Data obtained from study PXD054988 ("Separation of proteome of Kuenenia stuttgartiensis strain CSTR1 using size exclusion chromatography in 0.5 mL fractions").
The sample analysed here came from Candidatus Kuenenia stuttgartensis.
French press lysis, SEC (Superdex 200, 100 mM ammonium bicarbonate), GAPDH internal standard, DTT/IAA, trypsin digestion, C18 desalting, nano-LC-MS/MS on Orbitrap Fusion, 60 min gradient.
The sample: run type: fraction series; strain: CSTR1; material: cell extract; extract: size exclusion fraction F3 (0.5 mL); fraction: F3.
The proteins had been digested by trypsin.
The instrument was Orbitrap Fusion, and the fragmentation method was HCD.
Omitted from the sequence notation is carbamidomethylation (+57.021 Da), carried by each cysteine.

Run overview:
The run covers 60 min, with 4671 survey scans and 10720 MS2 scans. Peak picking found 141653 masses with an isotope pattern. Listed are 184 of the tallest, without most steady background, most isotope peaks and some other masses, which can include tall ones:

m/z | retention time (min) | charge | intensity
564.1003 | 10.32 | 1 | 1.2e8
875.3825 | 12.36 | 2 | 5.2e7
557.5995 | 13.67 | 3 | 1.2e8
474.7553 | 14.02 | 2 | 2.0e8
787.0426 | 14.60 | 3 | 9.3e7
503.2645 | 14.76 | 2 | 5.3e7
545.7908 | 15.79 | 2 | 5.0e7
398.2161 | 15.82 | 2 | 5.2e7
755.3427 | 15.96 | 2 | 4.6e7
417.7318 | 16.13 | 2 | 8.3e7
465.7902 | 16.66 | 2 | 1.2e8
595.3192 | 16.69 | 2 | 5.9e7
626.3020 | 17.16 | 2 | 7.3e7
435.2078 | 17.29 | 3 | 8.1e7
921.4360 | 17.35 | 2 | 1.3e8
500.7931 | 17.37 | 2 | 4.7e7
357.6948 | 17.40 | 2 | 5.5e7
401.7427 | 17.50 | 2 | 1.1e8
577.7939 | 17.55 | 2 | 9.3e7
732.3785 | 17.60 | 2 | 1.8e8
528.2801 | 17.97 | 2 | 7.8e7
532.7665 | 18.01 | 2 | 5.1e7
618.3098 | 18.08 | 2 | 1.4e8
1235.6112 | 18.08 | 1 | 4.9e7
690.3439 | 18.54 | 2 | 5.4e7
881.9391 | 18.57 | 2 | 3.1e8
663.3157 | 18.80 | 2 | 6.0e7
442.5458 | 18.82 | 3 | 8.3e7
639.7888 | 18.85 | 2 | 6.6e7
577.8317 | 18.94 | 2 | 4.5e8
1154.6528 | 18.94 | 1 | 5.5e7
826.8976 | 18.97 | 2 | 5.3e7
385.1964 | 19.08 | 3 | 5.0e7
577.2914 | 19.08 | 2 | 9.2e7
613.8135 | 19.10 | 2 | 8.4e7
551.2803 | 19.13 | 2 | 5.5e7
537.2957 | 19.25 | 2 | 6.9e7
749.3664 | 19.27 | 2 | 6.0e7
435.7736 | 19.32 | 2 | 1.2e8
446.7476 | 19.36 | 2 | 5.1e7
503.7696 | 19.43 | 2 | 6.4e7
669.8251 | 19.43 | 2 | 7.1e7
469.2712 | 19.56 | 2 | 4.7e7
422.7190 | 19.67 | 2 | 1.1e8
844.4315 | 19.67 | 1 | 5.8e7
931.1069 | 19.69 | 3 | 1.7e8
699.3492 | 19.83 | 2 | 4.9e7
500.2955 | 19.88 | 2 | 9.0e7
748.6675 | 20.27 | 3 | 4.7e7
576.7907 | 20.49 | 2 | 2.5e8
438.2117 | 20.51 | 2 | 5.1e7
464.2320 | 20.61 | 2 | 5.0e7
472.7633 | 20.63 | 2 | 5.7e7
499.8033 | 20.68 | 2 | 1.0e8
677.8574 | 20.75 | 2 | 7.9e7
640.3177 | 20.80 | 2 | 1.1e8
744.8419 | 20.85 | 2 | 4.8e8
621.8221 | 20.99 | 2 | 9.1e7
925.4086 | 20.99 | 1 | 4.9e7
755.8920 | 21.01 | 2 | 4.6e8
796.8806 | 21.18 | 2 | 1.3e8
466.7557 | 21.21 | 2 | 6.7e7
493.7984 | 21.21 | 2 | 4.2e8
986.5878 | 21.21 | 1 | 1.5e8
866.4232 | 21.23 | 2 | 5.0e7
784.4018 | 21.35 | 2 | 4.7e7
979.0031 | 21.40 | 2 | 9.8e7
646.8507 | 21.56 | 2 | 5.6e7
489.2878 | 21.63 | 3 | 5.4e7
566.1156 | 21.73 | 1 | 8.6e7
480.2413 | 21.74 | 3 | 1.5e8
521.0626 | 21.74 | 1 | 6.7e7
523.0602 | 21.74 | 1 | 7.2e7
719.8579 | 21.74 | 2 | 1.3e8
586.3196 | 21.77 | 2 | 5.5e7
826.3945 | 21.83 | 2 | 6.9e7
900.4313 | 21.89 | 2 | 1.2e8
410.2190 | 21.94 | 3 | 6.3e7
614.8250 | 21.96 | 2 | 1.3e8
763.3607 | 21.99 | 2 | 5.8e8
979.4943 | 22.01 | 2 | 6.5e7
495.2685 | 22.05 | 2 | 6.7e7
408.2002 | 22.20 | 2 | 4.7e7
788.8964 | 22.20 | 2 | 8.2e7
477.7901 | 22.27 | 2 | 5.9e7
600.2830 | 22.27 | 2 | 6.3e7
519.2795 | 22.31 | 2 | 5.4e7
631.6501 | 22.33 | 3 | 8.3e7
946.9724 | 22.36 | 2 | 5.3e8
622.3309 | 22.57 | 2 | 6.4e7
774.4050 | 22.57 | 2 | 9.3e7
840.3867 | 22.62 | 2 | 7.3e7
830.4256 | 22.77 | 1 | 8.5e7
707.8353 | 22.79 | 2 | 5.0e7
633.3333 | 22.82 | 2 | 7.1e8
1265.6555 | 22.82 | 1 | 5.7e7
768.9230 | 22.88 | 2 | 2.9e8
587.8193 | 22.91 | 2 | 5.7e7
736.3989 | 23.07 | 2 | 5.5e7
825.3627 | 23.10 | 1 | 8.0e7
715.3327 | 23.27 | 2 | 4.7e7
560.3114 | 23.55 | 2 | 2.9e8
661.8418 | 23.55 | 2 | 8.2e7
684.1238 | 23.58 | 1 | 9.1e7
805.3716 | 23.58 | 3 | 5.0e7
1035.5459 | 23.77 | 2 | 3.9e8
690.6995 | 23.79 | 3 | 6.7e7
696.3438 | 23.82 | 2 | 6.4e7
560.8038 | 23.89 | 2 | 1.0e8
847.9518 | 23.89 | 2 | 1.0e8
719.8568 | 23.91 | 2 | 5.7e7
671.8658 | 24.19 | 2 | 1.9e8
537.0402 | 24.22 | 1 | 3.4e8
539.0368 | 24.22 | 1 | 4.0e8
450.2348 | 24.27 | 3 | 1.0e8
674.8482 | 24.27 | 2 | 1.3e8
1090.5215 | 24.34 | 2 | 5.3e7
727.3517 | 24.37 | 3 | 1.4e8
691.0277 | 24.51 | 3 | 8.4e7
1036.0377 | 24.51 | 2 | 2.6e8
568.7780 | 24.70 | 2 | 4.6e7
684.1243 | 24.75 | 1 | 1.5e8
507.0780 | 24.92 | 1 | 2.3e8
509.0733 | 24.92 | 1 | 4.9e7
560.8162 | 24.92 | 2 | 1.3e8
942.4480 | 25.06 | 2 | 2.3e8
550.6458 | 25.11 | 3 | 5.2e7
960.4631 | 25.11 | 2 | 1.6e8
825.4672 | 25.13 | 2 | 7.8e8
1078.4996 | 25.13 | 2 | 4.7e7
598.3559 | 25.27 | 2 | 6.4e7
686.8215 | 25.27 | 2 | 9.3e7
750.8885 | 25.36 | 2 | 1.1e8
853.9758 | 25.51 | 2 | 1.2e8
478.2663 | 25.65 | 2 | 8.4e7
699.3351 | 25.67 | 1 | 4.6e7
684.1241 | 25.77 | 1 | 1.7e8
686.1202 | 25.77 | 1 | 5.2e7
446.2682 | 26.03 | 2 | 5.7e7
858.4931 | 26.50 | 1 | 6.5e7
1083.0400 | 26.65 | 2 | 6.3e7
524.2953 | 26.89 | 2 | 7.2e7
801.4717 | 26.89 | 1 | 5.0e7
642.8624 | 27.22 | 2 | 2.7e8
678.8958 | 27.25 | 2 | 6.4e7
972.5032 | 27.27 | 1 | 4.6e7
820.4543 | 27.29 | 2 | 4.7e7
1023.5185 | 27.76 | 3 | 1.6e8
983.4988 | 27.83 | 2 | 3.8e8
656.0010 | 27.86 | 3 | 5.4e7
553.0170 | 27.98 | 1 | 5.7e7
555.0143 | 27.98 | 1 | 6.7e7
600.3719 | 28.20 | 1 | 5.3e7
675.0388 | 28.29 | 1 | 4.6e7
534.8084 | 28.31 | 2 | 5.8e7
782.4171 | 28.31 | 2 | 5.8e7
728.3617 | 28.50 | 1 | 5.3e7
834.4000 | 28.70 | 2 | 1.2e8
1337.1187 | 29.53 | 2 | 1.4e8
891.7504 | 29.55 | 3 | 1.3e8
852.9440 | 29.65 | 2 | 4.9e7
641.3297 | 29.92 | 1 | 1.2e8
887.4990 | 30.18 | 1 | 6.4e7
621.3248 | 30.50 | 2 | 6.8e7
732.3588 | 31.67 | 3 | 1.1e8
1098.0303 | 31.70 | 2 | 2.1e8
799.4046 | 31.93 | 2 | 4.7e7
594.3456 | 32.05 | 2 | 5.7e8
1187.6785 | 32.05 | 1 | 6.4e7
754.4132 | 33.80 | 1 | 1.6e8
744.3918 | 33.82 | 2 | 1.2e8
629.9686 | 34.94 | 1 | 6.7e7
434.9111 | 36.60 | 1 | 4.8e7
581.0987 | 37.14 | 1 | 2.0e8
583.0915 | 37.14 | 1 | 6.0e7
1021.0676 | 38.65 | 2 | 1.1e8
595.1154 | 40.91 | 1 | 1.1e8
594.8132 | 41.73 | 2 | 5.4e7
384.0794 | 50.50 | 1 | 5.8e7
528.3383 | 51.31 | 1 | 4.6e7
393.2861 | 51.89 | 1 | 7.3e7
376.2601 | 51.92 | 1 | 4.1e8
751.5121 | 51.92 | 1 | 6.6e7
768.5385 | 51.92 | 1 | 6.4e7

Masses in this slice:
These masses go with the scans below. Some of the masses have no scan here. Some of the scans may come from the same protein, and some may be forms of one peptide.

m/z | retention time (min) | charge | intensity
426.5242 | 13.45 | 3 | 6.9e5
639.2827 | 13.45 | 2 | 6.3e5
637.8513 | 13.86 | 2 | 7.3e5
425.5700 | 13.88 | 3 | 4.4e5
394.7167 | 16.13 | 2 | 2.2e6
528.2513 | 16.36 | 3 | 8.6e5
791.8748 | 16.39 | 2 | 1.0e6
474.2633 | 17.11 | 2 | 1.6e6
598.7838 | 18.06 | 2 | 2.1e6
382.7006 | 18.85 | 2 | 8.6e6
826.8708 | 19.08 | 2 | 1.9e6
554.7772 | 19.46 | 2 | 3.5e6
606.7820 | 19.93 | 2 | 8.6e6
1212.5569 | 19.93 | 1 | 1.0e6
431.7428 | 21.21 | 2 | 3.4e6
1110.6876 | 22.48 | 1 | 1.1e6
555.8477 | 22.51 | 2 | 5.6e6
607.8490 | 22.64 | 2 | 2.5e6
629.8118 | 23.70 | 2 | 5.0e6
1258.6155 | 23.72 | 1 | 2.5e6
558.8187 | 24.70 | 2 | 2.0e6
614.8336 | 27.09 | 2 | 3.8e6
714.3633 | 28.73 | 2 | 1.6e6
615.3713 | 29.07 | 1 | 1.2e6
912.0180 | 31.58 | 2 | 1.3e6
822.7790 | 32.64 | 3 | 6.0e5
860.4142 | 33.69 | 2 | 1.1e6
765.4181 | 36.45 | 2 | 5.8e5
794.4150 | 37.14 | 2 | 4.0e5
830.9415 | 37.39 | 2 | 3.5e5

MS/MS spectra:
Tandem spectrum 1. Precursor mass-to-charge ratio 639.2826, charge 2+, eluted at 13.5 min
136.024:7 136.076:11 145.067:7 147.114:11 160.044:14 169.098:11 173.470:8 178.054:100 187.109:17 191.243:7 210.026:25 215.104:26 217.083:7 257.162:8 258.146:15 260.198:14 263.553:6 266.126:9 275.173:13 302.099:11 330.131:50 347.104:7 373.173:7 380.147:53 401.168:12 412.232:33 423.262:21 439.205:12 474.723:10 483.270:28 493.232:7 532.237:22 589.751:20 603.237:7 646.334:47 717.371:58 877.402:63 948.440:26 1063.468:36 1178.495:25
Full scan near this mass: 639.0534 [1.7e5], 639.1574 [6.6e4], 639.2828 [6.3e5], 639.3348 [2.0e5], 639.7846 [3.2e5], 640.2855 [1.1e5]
Peak assignments:
147.11 y1 +K
275.17 y2 +Q
412.23 y3 +H
483.27 y4 +A
646.33 y5 +Y
717.37 y6 +A
877.40 y7 +C
439.21 y7++
948.44 y8 +A
474.72 y8++
1063.47 y9 +D
532.24 y9++
1178.50 y10 +D
589.75 y10++
215.10 b2 +VD
330.13 b3 +D
401.17 b4 +A
257.16 y2-H2O
258.15 y2-NH3
187.11 a2
373.17 a4
266.13 internal HQ
302.10 internal DDA
347.10 internal DAC
136.08 imm. Y
Shortlist:
1. VDDACAYAHQK, confident

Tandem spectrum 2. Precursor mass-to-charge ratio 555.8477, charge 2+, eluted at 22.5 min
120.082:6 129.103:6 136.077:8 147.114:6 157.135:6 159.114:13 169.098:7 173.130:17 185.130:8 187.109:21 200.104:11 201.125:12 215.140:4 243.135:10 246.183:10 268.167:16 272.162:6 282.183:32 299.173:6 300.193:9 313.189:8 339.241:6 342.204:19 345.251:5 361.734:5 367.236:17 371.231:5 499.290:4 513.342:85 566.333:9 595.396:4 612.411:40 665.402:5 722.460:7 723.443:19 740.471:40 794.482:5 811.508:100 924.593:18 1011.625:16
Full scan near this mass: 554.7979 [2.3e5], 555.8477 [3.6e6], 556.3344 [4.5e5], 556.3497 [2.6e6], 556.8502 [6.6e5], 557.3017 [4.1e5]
Peak assignments:
147.11 y1 +K
246.18 y2 +V
345.25 y3 +V
513.34 y5 +PA
612.41 y6 +V
740.47 y7 +Q
811.51 y8 +A
924.59 y9 +I
1011.63 y10 +S
187.11 b2 +VS
300.19 b3 +I
371.23 b4 +A
499.29 b5 +Q
129.10 y1-H2O
723.44 y7-NH3
794.48 y8-NH3
169.10 b2-H2O
282.18 b3-H2O
159.11 a2
157.14 internal IA-CO
173.13 internal SI-CO
185.13 internal IA
200.10 internal AQ
201.13 internal SI
268.17 internal VPA
272.16 internal SIA
299.17 internal AQV
313.19 internal IAQ
367.24 internal VPAV
Shortlist:
1. VSIAQVPAVVK, confident

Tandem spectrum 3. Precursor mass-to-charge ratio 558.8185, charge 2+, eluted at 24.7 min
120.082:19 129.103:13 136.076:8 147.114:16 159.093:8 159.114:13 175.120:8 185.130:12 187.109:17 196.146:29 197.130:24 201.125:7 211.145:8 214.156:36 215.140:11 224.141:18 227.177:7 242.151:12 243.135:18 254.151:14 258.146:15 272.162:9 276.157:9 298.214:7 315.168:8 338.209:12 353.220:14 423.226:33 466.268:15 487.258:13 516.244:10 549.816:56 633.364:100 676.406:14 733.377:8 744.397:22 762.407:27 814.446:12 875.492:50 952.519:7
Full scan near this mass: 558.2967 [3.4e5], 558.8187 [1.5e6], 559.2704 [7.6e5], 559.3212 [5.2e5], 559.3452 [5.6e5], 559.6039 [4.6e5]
Peak assignments:
147.11 y1 +K
276.16 y2 +E
423.23 y3 +F
633.36 y5 +PI
762.41 y6 +E
875.49 y7 +I
242.15 b2 +QI
129.10 y1-H2O
258.15 y2-H2O
744.40 y6-H2O
224.14 b2-H2O
338.21 b3-NH3
466.27 b4-H2O
676.41 b6-H2O
952.52 b8-H2O
214.16 a2
549.82 prec-H2O++
211.15 internal PI
215.14 internal IE-CO
227.18 internal II
243.14 internal IE
487.26 internal EPIF
120.08 imm. F
Shortlist:
1. QIIEPIFEK, confident

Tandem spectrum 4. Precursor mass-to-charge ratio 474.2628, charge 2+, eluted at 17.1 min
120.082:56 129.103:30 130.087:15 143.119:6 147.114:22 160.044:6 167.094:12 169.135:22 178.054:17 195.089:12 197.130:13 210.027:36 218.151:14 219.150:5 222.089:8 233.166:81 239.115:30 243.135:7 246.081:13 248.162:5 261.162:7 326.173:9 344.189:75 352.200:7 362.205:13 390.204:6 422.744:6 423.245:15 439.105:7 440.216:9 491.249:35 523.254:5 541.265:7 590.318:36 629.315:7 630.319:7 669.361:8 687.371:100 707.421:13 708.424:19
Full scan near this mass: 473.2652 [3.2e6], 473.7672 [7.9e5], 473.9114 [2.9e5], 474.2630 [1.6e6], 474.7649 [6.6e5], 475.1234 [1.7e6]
Peak assignments:
147.11 y1 +K
248.16 y2 +T
362.21 y3 +N
491.25 y4 +E
590.32 y5 +V
687.37 y6 +P
344.19 y6++
261.16 b2 +FI
129.10 y1-H2O
130.09 y1-NH3
669.36 y6-H2O
233.17 a2
169.14 internal PV-CO
197.13 internal PV
326.17 internal PVE
440.22 internal PVEN
541.27 internal PVENT
120.08 imm. F
Shortlist:
1. FIPVENTK, probable

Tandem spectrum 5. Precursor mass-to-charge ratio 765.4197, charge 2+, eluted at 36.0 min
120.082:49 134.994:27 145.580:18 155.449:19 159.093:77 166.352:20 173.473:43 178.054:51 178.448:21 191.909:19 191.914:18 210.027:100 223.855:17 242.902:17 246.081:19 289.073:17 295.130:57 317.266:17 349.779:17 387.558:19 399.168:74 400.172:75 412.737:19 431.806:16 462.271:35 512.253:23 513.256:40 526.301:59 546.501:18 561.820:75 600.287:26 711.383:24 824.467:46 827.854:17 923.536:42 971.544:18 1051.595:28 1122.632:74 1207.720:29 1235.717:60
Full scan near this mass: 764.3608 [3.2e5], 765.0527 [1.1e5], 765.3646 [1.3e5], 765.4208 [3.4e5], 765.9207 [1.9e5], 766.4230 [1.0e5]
Peak assignments:
295.13 y2 +FE
711.38 b6
824.47 b7 +I
412.74 b7++
923.54 b8 +V
462.27 b8++
1051.60 b9 +Q
526.30 b9++
1122.63 b10 +A
561.82 b10++
1235.72 b11 +L
1207.72 a11
120.08 imm. F
Shortlist:
1. RPLSQEIVQALFE, confident

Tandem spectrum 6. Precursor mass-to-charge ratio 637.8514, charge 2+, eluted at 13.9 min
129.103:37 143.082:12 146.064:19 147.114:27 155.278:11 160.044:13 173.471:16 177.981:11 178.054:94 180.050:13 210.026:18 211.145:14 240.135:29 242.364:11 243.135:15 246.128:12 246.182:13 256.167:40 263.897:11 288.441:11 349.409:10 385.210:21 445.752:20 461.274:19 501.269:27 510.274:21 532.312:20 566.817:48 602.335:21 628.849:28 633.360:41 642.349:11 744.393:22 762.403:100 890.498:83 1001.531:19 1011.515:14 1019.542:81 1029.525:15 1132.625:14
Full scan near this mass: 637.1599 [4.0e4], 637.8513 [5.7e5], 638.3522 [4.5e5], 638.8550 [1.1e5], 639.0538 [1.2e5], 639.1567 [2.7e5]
Peak assignments:
147.11 y1 +K
246.18 y2 +V
461.27 y5 +GGT
532.31 y6 +A
633.36 y7 +T
762.40 y8 +E
890.50 y9 +K
445.75 y9++
1019.54 y10 +E
510.27 y10++
1132.63 y11 +I
566.82 y11++
602.34 y12++ +A
143.08 b2 +AA
256.17 b3 +I
385.21 b4 +E
642.35 b6 +KE
1029.53 b11
129.10 y1-H2O
744.39 y8-H2O
1001.53 y10-H2O
501.27 y10-H2O++
1011.52 b11-H2O
628.85 prec-H2O++
243.14 internal IE
Shortlist:
1. AAIEKETAGGTVK, confident

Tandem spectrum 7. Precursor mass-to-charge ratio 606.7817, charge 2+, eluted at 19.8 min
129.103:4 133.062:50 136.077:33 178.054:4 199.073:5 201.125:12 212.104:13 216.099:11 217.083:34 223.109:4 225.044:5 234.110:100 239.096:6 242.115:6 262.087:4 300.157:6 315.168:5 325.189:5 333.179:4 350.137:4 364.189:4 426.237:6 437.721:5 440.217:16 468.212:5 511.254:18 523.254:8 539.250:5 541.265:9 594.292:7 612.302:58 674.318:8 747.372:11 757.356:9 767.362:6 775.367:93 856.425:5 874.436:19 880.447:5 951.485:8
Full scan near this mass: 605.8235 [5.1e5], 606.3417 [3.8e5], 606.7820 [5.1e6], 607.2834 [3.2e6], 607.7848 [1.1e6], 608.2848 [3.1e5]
Peak assignments:
767.36 y7
880.45 y8 +L
951.49 y9 +A
262.09 b2 +TC
129.10 y1-H2O
Shortlist:
1. TCALAESDAFK, probable

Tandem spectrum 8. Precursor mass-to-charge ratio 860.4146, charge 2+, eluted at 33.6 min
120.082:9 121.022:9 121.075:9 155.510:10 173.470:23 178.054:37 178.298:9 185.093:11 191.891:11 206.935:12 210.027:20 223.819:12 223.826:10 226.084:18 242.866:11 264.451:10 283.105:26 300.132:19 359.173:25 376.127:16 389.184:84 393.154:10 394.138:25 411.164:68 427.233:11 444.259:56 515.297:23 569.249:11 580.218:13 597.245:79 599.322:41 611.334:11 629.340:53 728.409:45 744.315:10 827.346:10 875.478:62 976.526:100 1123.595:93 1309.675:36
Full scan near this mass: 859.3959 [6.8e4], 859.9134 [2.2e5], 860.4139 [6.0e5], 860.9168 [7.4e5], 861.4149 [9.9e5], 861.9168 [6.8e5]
Peak assignments:
444.26 y4
515.30 y5 +A
629.34 y6 +N
728.41 y7 +V
875.48 y8 +F
976.53 y9 +T
1123.60 y10 +F
1309.68 y11 +W
226.08 b2 +(pyro)-QN
283.11 b3 +G
411.16 b4 +Q
597.25 b5 +W
744.32 b6 +F
427.23 y4-NH3
611.33 y6-H2O
393.15 b4-H2O
394.14 b4-NH3
580.22 b5-NH3
827.35 b7-H2O
569.25 a5
300.13 internal NGQ
120.08 imm. F
Shortlist:
1. (pyro)-QNGQWFTFVNAPATR, confident

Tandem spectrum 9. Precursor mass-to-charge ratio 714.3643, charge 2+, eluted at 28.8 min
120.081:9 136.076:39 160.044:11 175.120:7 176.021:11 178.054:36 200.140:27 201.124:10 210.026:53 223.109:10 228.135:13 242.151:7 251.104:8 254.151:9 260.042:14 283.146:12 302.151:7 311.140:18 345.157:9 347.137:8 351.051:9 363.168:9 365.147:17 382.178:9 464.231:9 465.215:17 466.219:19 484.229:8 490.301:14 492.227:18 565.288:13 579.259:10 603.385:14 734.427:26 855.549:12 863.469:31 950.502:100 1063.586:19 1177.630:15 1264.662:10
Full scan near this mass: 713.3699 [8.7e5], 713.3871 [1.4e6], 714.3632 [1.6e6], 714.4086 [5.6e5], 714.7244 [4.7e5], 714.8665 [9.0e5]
Peak assignments:
175.12 y1 +R
490.30 y4 +TTI
603.39 y5 +L
734.43 y6 +M
863.47 y7 +E
950.50 y8 +S
1063.59 y9 +L
1177.63 y10 +N
1264.66 y11 +S
251.10 b2 +YS
365.15 b3 +N
347.14 b3-H2O
223.11 a2
200.14 internal NL-CO
201.12 internal LS
228.14 internal NL
136.08 imm. Y
Shortlist:
1. YSNLSEMLTTIR, confident

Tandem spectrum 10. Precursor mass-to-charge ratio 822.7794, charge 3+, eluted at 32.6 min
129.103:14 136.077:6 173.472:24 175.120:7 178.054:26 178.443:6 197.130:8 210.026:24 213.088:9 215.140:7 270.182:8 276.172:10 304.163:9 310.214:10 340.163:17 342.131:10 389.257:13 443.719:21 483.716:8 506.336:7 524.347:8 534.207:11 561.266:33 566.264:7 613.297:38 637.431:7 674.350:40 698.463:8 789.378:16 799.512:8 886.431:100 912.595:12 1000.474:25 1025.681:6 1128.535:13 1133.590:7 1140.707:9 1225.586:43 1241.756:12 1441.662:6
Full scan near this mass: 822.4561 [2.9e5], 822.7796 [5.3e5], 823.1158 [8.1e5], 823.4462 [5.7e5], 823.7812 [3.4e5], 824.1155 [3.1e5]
Peak assignments:
175.12 y1 +R
304.16 y2 +E
561.27 y5 +GAE
674.35 y6 +I
789.38 y7 +D
886.43 y8 +P
443.72 y8++
1000.47 y9 +N
1128.54 y11 +GA
1225.59 y12 +P
613.30 y12++
1441.66 y14 +DT
276.17 b2 +FK
389.26 b3 +L
698.46 b6 +PVI
799.51 b7 +T
912.60 b8 +L
1025.68 b9 +I
1140.71 b10 +D
1241.76 b11 +T
197.13 internal PV
213.09 internal PD
215.14 internal IT
310.21 internal LPV
340.16 internal PGAN
524.35 internal PVITL
637.43 internal PVITLI
Shortlist:
1. FKLPVITLIDTPGANPDIGAEER, confident

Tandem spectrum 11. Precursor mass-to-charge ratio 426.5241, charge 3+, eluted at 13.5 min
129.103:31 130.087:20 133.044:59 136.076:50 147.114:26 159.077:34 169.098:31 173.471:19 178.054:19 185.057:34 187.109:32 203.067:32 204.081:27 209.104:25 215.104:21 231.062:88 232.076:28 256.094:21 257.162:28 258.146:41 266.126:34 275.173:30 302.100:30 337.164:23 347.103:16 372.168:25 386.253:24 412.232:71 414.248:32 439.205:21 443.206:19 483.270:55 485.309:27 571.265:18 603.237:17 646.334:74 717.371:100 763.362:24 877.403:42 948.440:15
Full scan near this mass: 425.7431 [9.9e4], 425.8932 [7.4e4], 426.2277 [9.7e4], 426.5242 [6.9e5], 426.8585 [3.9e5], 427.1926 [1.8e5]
Same neutral mass as scan 1, in a different charge state and at about the same time. Recurring here: that scan's y2, y3, y4, y5, y6, y7, y7++ and y8.
Peak assignments:
147.11 y1 +K
275.17 y2 +Q
412.23 y3 +H
483.27 y4 +A
646.33 y5 +Y
717.37 y6 +A
877.40 y7 +C
439.21 y7++
948.44 y8 +A
215.10 b2 +VD
129.10 y1-H2O
130.09 y1-NH3
257.16 y2-H2O
258.15 y2-NH3
187.11 a2
203.07 internal DD-CO
204.08 internal AC-CO
209.10 internal AH
231.06 internal DD
232.08 internal AC
266.13 internal HQ
302.10 internal DDA
337.16 internal AHQ
347.10 internal DAC
372.17 internal YAH
443.21 internal AYAH
133.04 imm. C(cam)
136.08 imm. Y
Shortlist:
1. VDDACAYAHQK, confident

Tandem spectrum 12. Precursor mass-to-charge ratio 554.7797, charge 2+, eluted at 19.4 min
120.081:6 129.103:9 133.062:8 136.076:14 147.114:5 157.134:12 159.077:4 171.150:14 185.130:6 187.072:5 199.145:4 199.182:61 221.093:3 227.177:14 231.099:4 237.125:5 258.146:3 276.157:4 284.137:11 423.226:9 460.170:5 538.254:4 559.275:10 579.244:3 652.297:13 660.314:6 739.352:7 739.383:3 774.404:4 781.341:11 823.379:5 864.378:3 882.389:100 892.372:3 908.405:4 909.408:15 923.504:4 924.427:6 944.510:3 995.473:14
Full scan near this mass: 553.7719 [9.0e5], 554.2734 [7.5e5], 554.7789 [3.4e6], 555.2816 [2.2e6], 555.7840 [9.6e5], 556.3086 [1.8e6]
Peak assignments:
147.11 y1 +K
276.16 y2 +E
423.23 y3 +F
538.25 y4 +D
652.30 y5 +N
781.34 y6 +E
882.39 y7 +T
995.47 y8 +I
227.18 b2 +II
129.10 y1-H2O
258.15 y2-H2O
864.38 y7-H2O
199.18 a2
231.10 internal TE
460.17 internal TEND
120.08 imm. F
Shortlist:
1. IITENDFEK, confident

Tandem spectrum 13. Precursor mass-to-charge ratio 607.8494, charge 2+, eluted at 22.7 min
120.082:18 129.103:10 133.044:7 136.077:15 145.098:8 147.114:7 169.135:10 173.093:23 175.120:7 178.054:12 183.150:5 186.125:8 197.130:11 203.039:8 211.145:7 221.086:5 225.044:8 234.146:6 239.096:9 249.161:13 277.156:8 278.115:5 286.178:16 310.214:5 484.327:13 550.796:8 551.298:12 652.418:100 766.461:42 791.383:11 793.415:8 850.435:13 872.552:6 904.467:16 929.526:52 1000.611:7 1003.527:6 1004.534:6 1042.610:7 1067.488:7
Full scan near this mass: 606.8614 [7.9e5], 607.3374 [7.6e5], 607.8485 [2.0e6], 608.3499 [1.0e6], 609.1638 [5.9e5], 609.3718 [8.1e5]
Peak assignments:
175.12 y1 +R
484.33 y4 +PVL
652.42 y6 +PA
766.46 y7 +N
929.53 y8 +Y
1042.61 y9 +I
173.09 b2 +TA
286.18 b3 +I
145.10 a2
169.14 internal PV-CO
197.13 internal PV
249.16 internal IY-CO
277.16 internal IY
278.12 internal YN
310.21 internal PVL
136.08 imm. Y
Shortlist:
1. TAIYNPAPVLR, confident

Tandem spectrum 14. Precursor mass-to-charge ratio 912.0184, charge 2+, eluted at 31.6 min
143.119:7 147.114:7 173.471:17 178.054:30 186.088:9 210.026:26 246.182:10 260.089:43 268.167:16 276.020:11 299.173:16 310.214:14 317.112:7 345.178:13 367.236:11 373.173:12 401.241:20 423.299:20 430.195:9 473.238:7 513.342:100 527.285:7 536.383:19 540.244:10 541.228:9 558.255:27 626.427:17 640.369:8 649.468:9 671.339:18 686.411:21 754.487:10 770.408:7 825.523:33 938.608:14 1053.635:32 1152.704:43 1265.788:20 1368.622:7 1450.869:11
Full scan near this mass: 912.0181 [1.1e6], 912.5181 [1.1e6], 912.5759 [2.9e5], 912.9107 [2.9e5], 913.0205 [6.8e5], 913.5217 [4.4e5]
Peak assignments:
147.11 y1 +K
246.18 y2 +V
513.34 y5 +PAV
626.43 y6 +I
754.49 y7 +Q
825.52 y8 +A
938.61 y9 +I
1053.64 y10 +D
1152.70 y11 +V
1265.79 y12 +I
1450.87 y14 +GQ
260.09 b3 +SGD
373.17 b4 +I
430.20 b5 +G
558.26 b6 +Q
671.34 b7 +I
770.41 b8 +V
540.24 b6-H2O
541.23 b6-NH3
345.18 a4
186.09 internal GQ
268.17 internal PAV
299.17 internal IGQ
367.24 internal PAVV
Shortlist:
1. SGDIGQIVDIAQIPAVVK, confident

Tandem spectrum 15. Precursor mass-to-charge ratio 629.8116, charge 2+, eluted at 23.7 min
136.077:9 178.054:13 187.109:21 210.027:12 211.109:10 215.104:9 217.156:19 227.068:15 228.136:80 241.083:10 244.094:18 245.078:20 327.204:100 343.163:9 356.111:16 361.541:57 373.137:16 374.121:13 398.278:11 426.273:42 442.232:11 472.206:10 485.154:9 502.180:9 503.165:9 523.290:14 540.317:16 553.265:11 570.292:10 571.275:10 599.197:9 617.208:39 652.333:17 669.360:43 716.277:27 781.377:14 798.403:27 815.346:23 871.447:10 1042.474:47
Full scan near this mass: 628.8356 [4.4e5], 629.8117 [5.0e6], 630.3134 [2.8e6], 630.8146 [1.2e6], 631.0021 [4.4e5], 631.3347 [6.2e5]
Peak assignments:
217.16 y2 +VV
228.14 b2 +VQ
327.20 b3 +V
426.27 b4 +V
540.32 b5 +N
669.36 b6 +E
798.40 b7 +E
1042.47 b9 +ED
815.35 y7-H2O
211.11 b2-NH3
523.29 b5-NH3
652.33 b6-NH3
781.38 b7-NH3
398.28 a4
187.11 internal DV-CO
215.10 internal DV
227.07 internal ED-H2O
244.09 internal NE
245.08 internal ED
343.16 internal VNE
356.11 internal EED-H2O
373.14 internal NEE
374.12 internal EED
442.23 internal VVNE
472.21 internal VNEE
502.18 internal NEEE
503.17 internal EEED
Shortlist:
1. VQVVNEEEDVV, confident

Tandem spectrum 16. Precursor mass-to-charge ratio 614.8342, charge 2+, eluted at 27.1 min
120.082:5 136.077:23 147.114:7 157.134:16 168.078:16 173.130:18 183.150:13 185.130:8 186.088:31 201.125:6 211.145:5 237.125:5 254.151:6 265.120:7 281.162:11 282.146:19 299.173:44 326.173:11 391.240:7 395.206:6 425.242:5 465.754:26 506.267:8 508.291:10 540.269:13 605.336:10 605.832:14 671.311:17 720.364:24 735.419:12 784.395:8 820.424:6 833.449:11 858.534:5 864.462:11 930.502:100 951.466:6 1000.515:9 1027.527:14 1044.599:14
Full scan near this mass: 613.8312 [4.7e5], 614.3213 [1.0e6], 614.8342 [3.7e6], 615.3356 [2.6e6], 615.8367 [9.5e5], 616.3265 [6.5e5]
Peak assignments:
147.11 y1 +K
391.24 y3 +MI
506.27 y4 +D
605.34 y5 +V
720.36 y6 +D
833.45 y7 +I
930.50 y8 +P
465.75 y8++
186.09 b2 +QG
299.17 b3 +I
168.08 b2-H2O
281.16 b3-H2O
282.15 b3-NH3
820.42 b8-H2O
951.47 b9-H2O
605.83 prec-H2O++
183.15 internal IP-CO
211.15 internal IP
326.17 internal PID
425.24 internal PIDV
540.27 internal PIDVD
671.31 internal PIDVDM
Shortlist:
1. QGIPIDVDMIK, confident

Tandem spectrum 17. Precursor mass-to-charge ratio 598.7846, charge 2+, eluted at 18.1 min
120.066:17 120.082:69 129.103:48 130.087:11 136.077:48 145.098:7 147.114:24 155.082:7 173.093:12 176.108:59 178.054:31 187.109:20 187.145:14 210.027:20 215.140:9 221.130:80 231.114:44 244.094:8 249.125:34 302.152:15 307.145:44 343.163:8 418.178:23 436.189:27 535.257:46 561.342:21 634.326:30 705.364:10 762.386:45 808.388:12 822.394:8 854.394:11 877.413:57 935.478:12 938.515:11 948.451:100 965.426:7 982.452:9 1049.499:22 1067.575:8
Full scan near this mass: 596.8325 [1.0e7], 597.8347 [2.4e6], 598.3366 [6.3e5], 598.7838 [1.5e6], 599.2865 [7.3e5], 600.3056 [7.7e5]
Peak assignments:
147.11 y1 +K
307.15 y2 +C
436.19 y3 +E
535.26 y4 +V
634.33 y5 +V
705.36 y6 +A
762.39 y7 +G
877.41 y8 +D
948.45 y9 +A
1049.50 y10 +T
249.13 b2 +FT
129.10 y1-H2O
130.09 y1-NH3
418.18 y3-H2O
231.11 b2-H2O
302.15 b3-H2O
221.13 a2
145.10 internal TA-CO
155.08 internal TA-H2O
173.09 internal TA
244.09 internal ADG
343.16 internal DGAV
120.08 imm. F
Shortlist:
1. FTADGAVVECK, confident

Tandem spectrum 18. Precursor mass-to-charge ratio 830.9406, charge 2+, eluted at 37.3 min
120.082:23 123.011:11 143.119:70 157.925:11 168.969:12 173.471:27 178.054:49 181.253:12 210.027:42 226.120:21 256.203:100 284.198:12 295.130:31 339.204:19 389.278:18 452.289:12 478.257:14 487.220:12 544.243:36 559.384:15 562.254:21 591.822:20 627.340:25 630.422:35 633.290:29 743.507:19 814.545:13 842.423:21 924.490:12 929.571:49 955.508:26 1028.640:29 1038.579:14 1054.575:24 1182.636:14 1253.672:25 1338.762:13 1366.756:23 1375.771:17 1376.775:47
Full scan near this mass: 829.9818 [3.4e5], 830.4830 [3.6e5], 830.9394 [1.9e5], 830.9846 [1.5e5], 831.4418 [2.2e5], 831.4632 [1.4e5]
Relative to scan 5, this peptide measures about 131.04 Da heavier. Recurring here: scan 5's y2. Shifted by that mass, divided by the ion's charge: scan 5's b6 to 842.42 (b7 here), b7 to 955.51 (b8 here), b7++ to 478.26 (b8++ here), b8 to 1054.58 (b9 here), b9 to 1182.64 (b10 here).
Peak assignments:
295.13 y2 +FE
842.42 b7
955.51 b8 +I
478.26 b8++
1054.58 b9 +V
1182.64 b10 +Q
591.82 b10++
1253.67 b11 +A
627.34 b11++
1366.76 b12 +L
1338.76 a12
120.08 imm. F
Shortlist:
1. MRPLSQEIVQALFE, probable

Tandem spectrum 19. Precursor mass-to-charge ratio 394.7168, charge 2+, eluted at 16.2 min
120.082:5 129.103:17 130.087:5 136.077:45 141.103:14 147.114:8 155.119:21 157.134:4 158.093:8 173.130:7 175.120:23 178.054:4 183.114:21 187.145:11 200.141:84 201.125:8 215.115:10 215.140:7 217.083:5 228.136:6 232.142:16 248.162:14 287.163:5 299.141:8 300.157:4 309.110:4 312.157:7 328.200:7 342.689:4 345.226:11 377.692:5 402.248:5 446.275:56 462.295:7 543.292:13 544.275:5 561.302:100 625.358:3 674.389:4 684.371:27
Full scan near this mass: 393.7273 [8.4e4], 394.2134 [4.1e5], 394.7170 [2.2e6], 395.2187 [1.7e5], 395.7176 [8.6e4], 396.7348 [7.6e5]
Peak assignments:
175.12 y1 +R
232.14 y2 +G
345.23 y3 +L
446.28 y4 +T
561.30 y5 +D
674.39 y6 +I
228.14 b2 +NI
158.09 y1-NH3
215.12 y2-NH3
328.20 y3-NH3
543.29 y5-H2O
544.28 y5-NH3
200.14 a2
187.15 internal TL-CO
215.14 internal TL
217.08 internal DT
Shortlist:
1. NIDTLGR, confident

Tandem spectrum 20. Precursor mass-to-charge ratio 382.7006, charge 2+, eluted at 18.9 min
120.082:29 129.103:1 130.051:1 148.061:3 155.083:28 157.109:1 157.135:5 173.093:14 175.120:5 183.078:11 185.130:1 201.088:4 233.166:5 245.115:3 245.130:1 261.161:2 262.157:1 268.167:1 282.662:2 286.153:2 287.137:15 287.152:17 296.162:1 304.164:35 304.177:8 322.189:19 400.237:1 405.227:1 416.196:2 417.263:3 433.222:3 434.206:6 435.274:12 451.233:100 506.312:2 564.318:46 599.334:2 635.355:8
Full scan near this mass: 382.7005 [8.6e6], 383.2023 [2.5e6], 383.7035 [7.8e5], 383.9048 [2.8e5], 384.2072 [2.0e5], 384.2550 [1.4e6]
Peak assignments: none made
Shortlist: unassigned

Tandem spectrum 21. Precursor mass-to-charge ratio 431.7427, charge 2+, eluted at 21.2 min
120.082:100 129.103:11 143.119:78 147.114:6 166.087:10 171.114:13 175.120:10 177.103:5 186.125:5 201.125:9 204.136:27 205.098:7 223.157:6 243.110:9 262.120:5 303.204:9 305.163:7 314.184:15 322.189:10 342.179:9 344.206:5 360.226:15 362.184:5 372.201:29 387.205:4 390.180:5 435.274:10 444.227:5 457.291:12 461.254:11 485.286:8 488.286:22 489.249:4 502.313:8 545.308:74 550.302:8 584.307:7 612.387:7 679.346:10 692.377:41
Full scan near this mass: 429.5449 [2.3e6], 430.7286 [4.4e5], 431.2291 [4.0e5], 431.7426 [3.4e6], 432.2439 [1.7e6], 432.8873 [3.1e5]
Peak assignments:
147.11 y1 +K
262.12 b2 +NF
488.29 b4 +LI
129.10 y1-H2O
584.31 b5-H2O
342.18 internal INN
120.08 imm. F
Shortlist:
1. NFLINNK, likely

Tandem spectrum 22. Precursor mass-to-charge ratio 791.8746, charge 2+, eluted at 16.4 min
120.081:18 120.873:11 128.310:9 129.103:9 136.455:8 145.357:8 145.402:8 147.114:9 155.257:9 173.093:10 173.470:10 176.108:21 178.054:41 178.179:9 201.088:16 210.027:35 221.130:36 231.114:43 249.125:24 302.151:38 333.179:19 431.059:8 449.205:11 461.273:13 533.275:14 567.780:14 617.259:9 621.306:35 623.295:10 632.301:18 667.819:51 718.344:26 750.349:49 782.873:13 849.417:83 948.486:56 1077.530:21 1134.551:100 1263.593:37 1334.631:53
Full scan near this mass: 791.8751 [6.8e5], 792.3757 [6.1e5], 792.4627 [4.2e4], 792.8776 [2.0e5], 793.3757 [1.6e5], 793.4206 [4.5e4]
Peak assignments:
147.11 y1 +K
333.18 y3 +GE
461.27 y4 +K
621.31 y5 +C
750.35 y6 +E
849.42 y7 +V
948.49 y8 +V
1077.53 y9 +E
1134.55 y10 +G
567.78 y10++
1263.59 y11 +E
632.30 y11++
1334.63 y12 +A
667.82 y12++
718.34 y13++ +T
249.13 b2 +FT
449.21 b4 +AE
129.10 y1-H2O
623.30 y11-H2O++
231.11 b2-H2O
302.15 b3-H2O
617.26 b6-H2O
221.13 a2
782.87 prec-H2O++
173.09 internal TA
201.09 internal AE
120.08 imm. F
Shortlist:
1. FTAEGEVVECKGEK, confident

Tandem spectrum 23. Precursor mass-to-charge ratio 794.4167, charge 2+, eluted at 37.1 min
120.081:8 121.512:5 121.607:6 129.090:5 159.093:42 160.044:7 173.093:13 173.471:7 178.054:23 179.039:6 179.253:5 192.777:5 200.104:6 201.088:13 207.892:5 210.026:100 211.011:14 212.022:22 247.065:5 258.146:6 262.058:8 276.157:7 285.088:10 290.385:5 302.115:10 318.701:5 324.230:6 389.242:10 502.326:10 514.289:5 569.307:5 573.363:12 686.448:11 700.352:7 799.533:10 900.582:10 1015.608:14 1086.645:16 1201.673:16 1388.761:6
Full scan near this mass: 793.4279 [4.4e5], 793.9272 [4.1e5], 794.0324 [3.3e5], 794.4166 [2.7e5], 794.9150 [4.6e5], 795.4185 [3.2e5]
Peak assignments:
276.16 y2 +EK
389.24 y3 +I
502.33 y4 +L
573.36 y5 +A
686.45 y6 +L
799.53 y7 +L
900.58 y8 +T
1015.61 y9 +D
1086.65 y10 +A
1201.67 y11 +D
201.09 b2 +AE
258.15 y2-H2O
173.09 a2
159.09 imm. W
Shortlist:
1. AEWDADTLLALIEK, confident

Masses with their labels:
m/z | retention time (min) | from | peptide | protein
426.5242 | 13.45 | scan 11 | VDDACAYAHQK | Lipoprotein (Q1Q278)
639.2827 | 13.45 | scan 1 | VDDACAYAHQK | Lipoprotein (Q1Q278)
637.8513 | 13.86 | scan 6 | AAIEKETAGGTVK | Putative beta-lactamase-inhibitor-like PepSY-like domain-containing protein (Q1PYA3)
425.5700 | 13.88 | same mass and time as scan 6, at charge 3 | AAIEKETAGGTVK | Putative beta-lactamase-inhibitor-like PepSY-like domain-containing protein (Q1PYA3)
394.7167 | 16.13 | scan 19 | NIDTLGR | RplI
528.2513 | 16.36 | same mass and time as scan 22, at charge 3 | FTAEGEVVECKGEK | Putative beta-lactamase-inhibitor-like PepSY-like domain-containing protein (Q1PYA3)
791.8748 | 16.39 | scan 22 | FTAEGEVVECKGEK | Putative beta-lactamase-inhibitor-like PepSY-like domain-containing protein (Q1PYA3)
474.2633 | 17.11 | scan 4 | FIPVENTK | cas1
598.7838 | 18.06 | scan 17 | FTADGAVVECK | Putative beta-lactamase-inhibitor-like PepSY-like domain-containing protein (Q1PYA3)
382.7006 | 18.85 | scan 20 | unlabelled | -
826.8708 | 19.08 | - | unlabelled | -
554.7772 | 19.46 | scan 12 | IITENDFEK | cas1
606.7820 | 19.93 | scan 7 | TCALAESDAFK | Lipoprotein (Q1Q278)
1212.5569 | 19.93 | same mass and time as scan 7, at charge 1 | TCALAESDAFK | Lipoprotein (Q1Q278)
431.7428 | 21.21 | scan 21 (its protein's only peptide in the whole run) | NFLINNK (uncertain) | Putative membrane protein (Q1PV04), if the peptide is right (rests on one peptide)
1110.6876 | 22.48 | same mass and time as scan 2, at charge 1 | VSIAQVPAVVK | Putative beta-lactamase-inhibitor-like PepSY-like domain-containing protein (Q1PYA3)
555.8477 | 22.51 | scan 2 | VSIAQVPAVVK | Putative beta-lactamase-inhibitor-like PepSY-like domain-containing protein (Q1PYA3)
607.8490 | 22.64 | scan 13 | TAIYNPAPVLR | Putative RNA-directed DNA polymerase (Q1Q0T0)
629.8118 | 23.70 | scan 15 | VQVVNEEEDVV | RplI
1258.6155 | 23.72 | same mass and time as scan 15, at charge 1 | VQVVNEEEDVV | RplI
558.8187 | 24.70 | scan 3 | QIIEPIFEK | Putative RNA-directed DNA polymerase (Q1Q0T0)
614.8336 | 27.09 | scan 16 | QGIPIDVDMIK | RplI
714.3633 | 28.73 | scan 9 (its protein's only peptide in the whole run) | YSNLSEMLTTIR | Uncharacterized protein (A0A2C9CHE7) (rests on one peptide)
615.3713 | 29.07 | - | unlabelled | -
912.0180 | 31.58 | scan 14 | SGDIGQIVDIAQIPAVVK | Putative beta-lactamase-inhibitor-like PepSY-like domain-containing protein (Q1PYA3)
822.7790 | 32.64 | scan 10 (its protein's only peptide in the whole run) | FKLPVITLIDTPGANPDIGAEER | accA (rests on one peptide)
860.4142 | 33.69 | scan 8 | (pyro)-QNGQWFTFVNAPATR | Lipoprotein (Q1Q278)
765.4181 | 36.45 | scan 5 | RPLSQEIVQALFE | Lipoprotein (Q1Q278)
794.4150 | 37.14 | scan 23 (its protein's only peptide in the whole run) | AEWDADTLLALIEK | Protein kinase domain-containing protein (Q1Q4P3) (rests on one peptide)
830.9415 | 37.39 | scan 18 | MRPLSQEIVQALFE | Lipoprotein (Q1Q278)

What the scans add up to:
- Scans 1, 5, 7, 8, 11 and 18: 5 peptides of Lipoprotein (KsCSTR_17730, Q1Q278, Kuenenia stuttgartiensis). These scans cover residues 83-93, 100-110, 159-173 and 175-188 of its 188 residues.
- Scans 2, 6, 14, 17 and 22: 5 peptides of Putative beta-lactamase-inhibitor-like PepSY-like domain-containing protein (KsCSTR_11970, Q1PYA3, Kuenenia stuttgartiensis). These scans cover residues 40-70, 98-108, 112-122 and 163-176 of its 300 residues.
- Scans 3 and 13: 2 peptides of Putative RNA-directed DNA polymerase (KsCSTR_12710, Q1Q0T0, Kuenenia stuttgartiensis). These scans cover residues 58-68 and 97-105 of its 298 residues.
- Scans 4 and 12: 2 peptides of CRISPR-associated endonuclease Cas1 (cas1, Q1Q102, Kuenenia stuttgartiensis). These scans cover residues 31-38 and 257-265 of its 331 residues.
- Scans 15, 16 and 19: 3 peptides of Large ribosomal subunit protein bL9 (RplI, Q1Q7I4, Kuenenia stuttgartiensis). These scans cover residues 8-14, 105-115 and 142-152 of its 152 residues.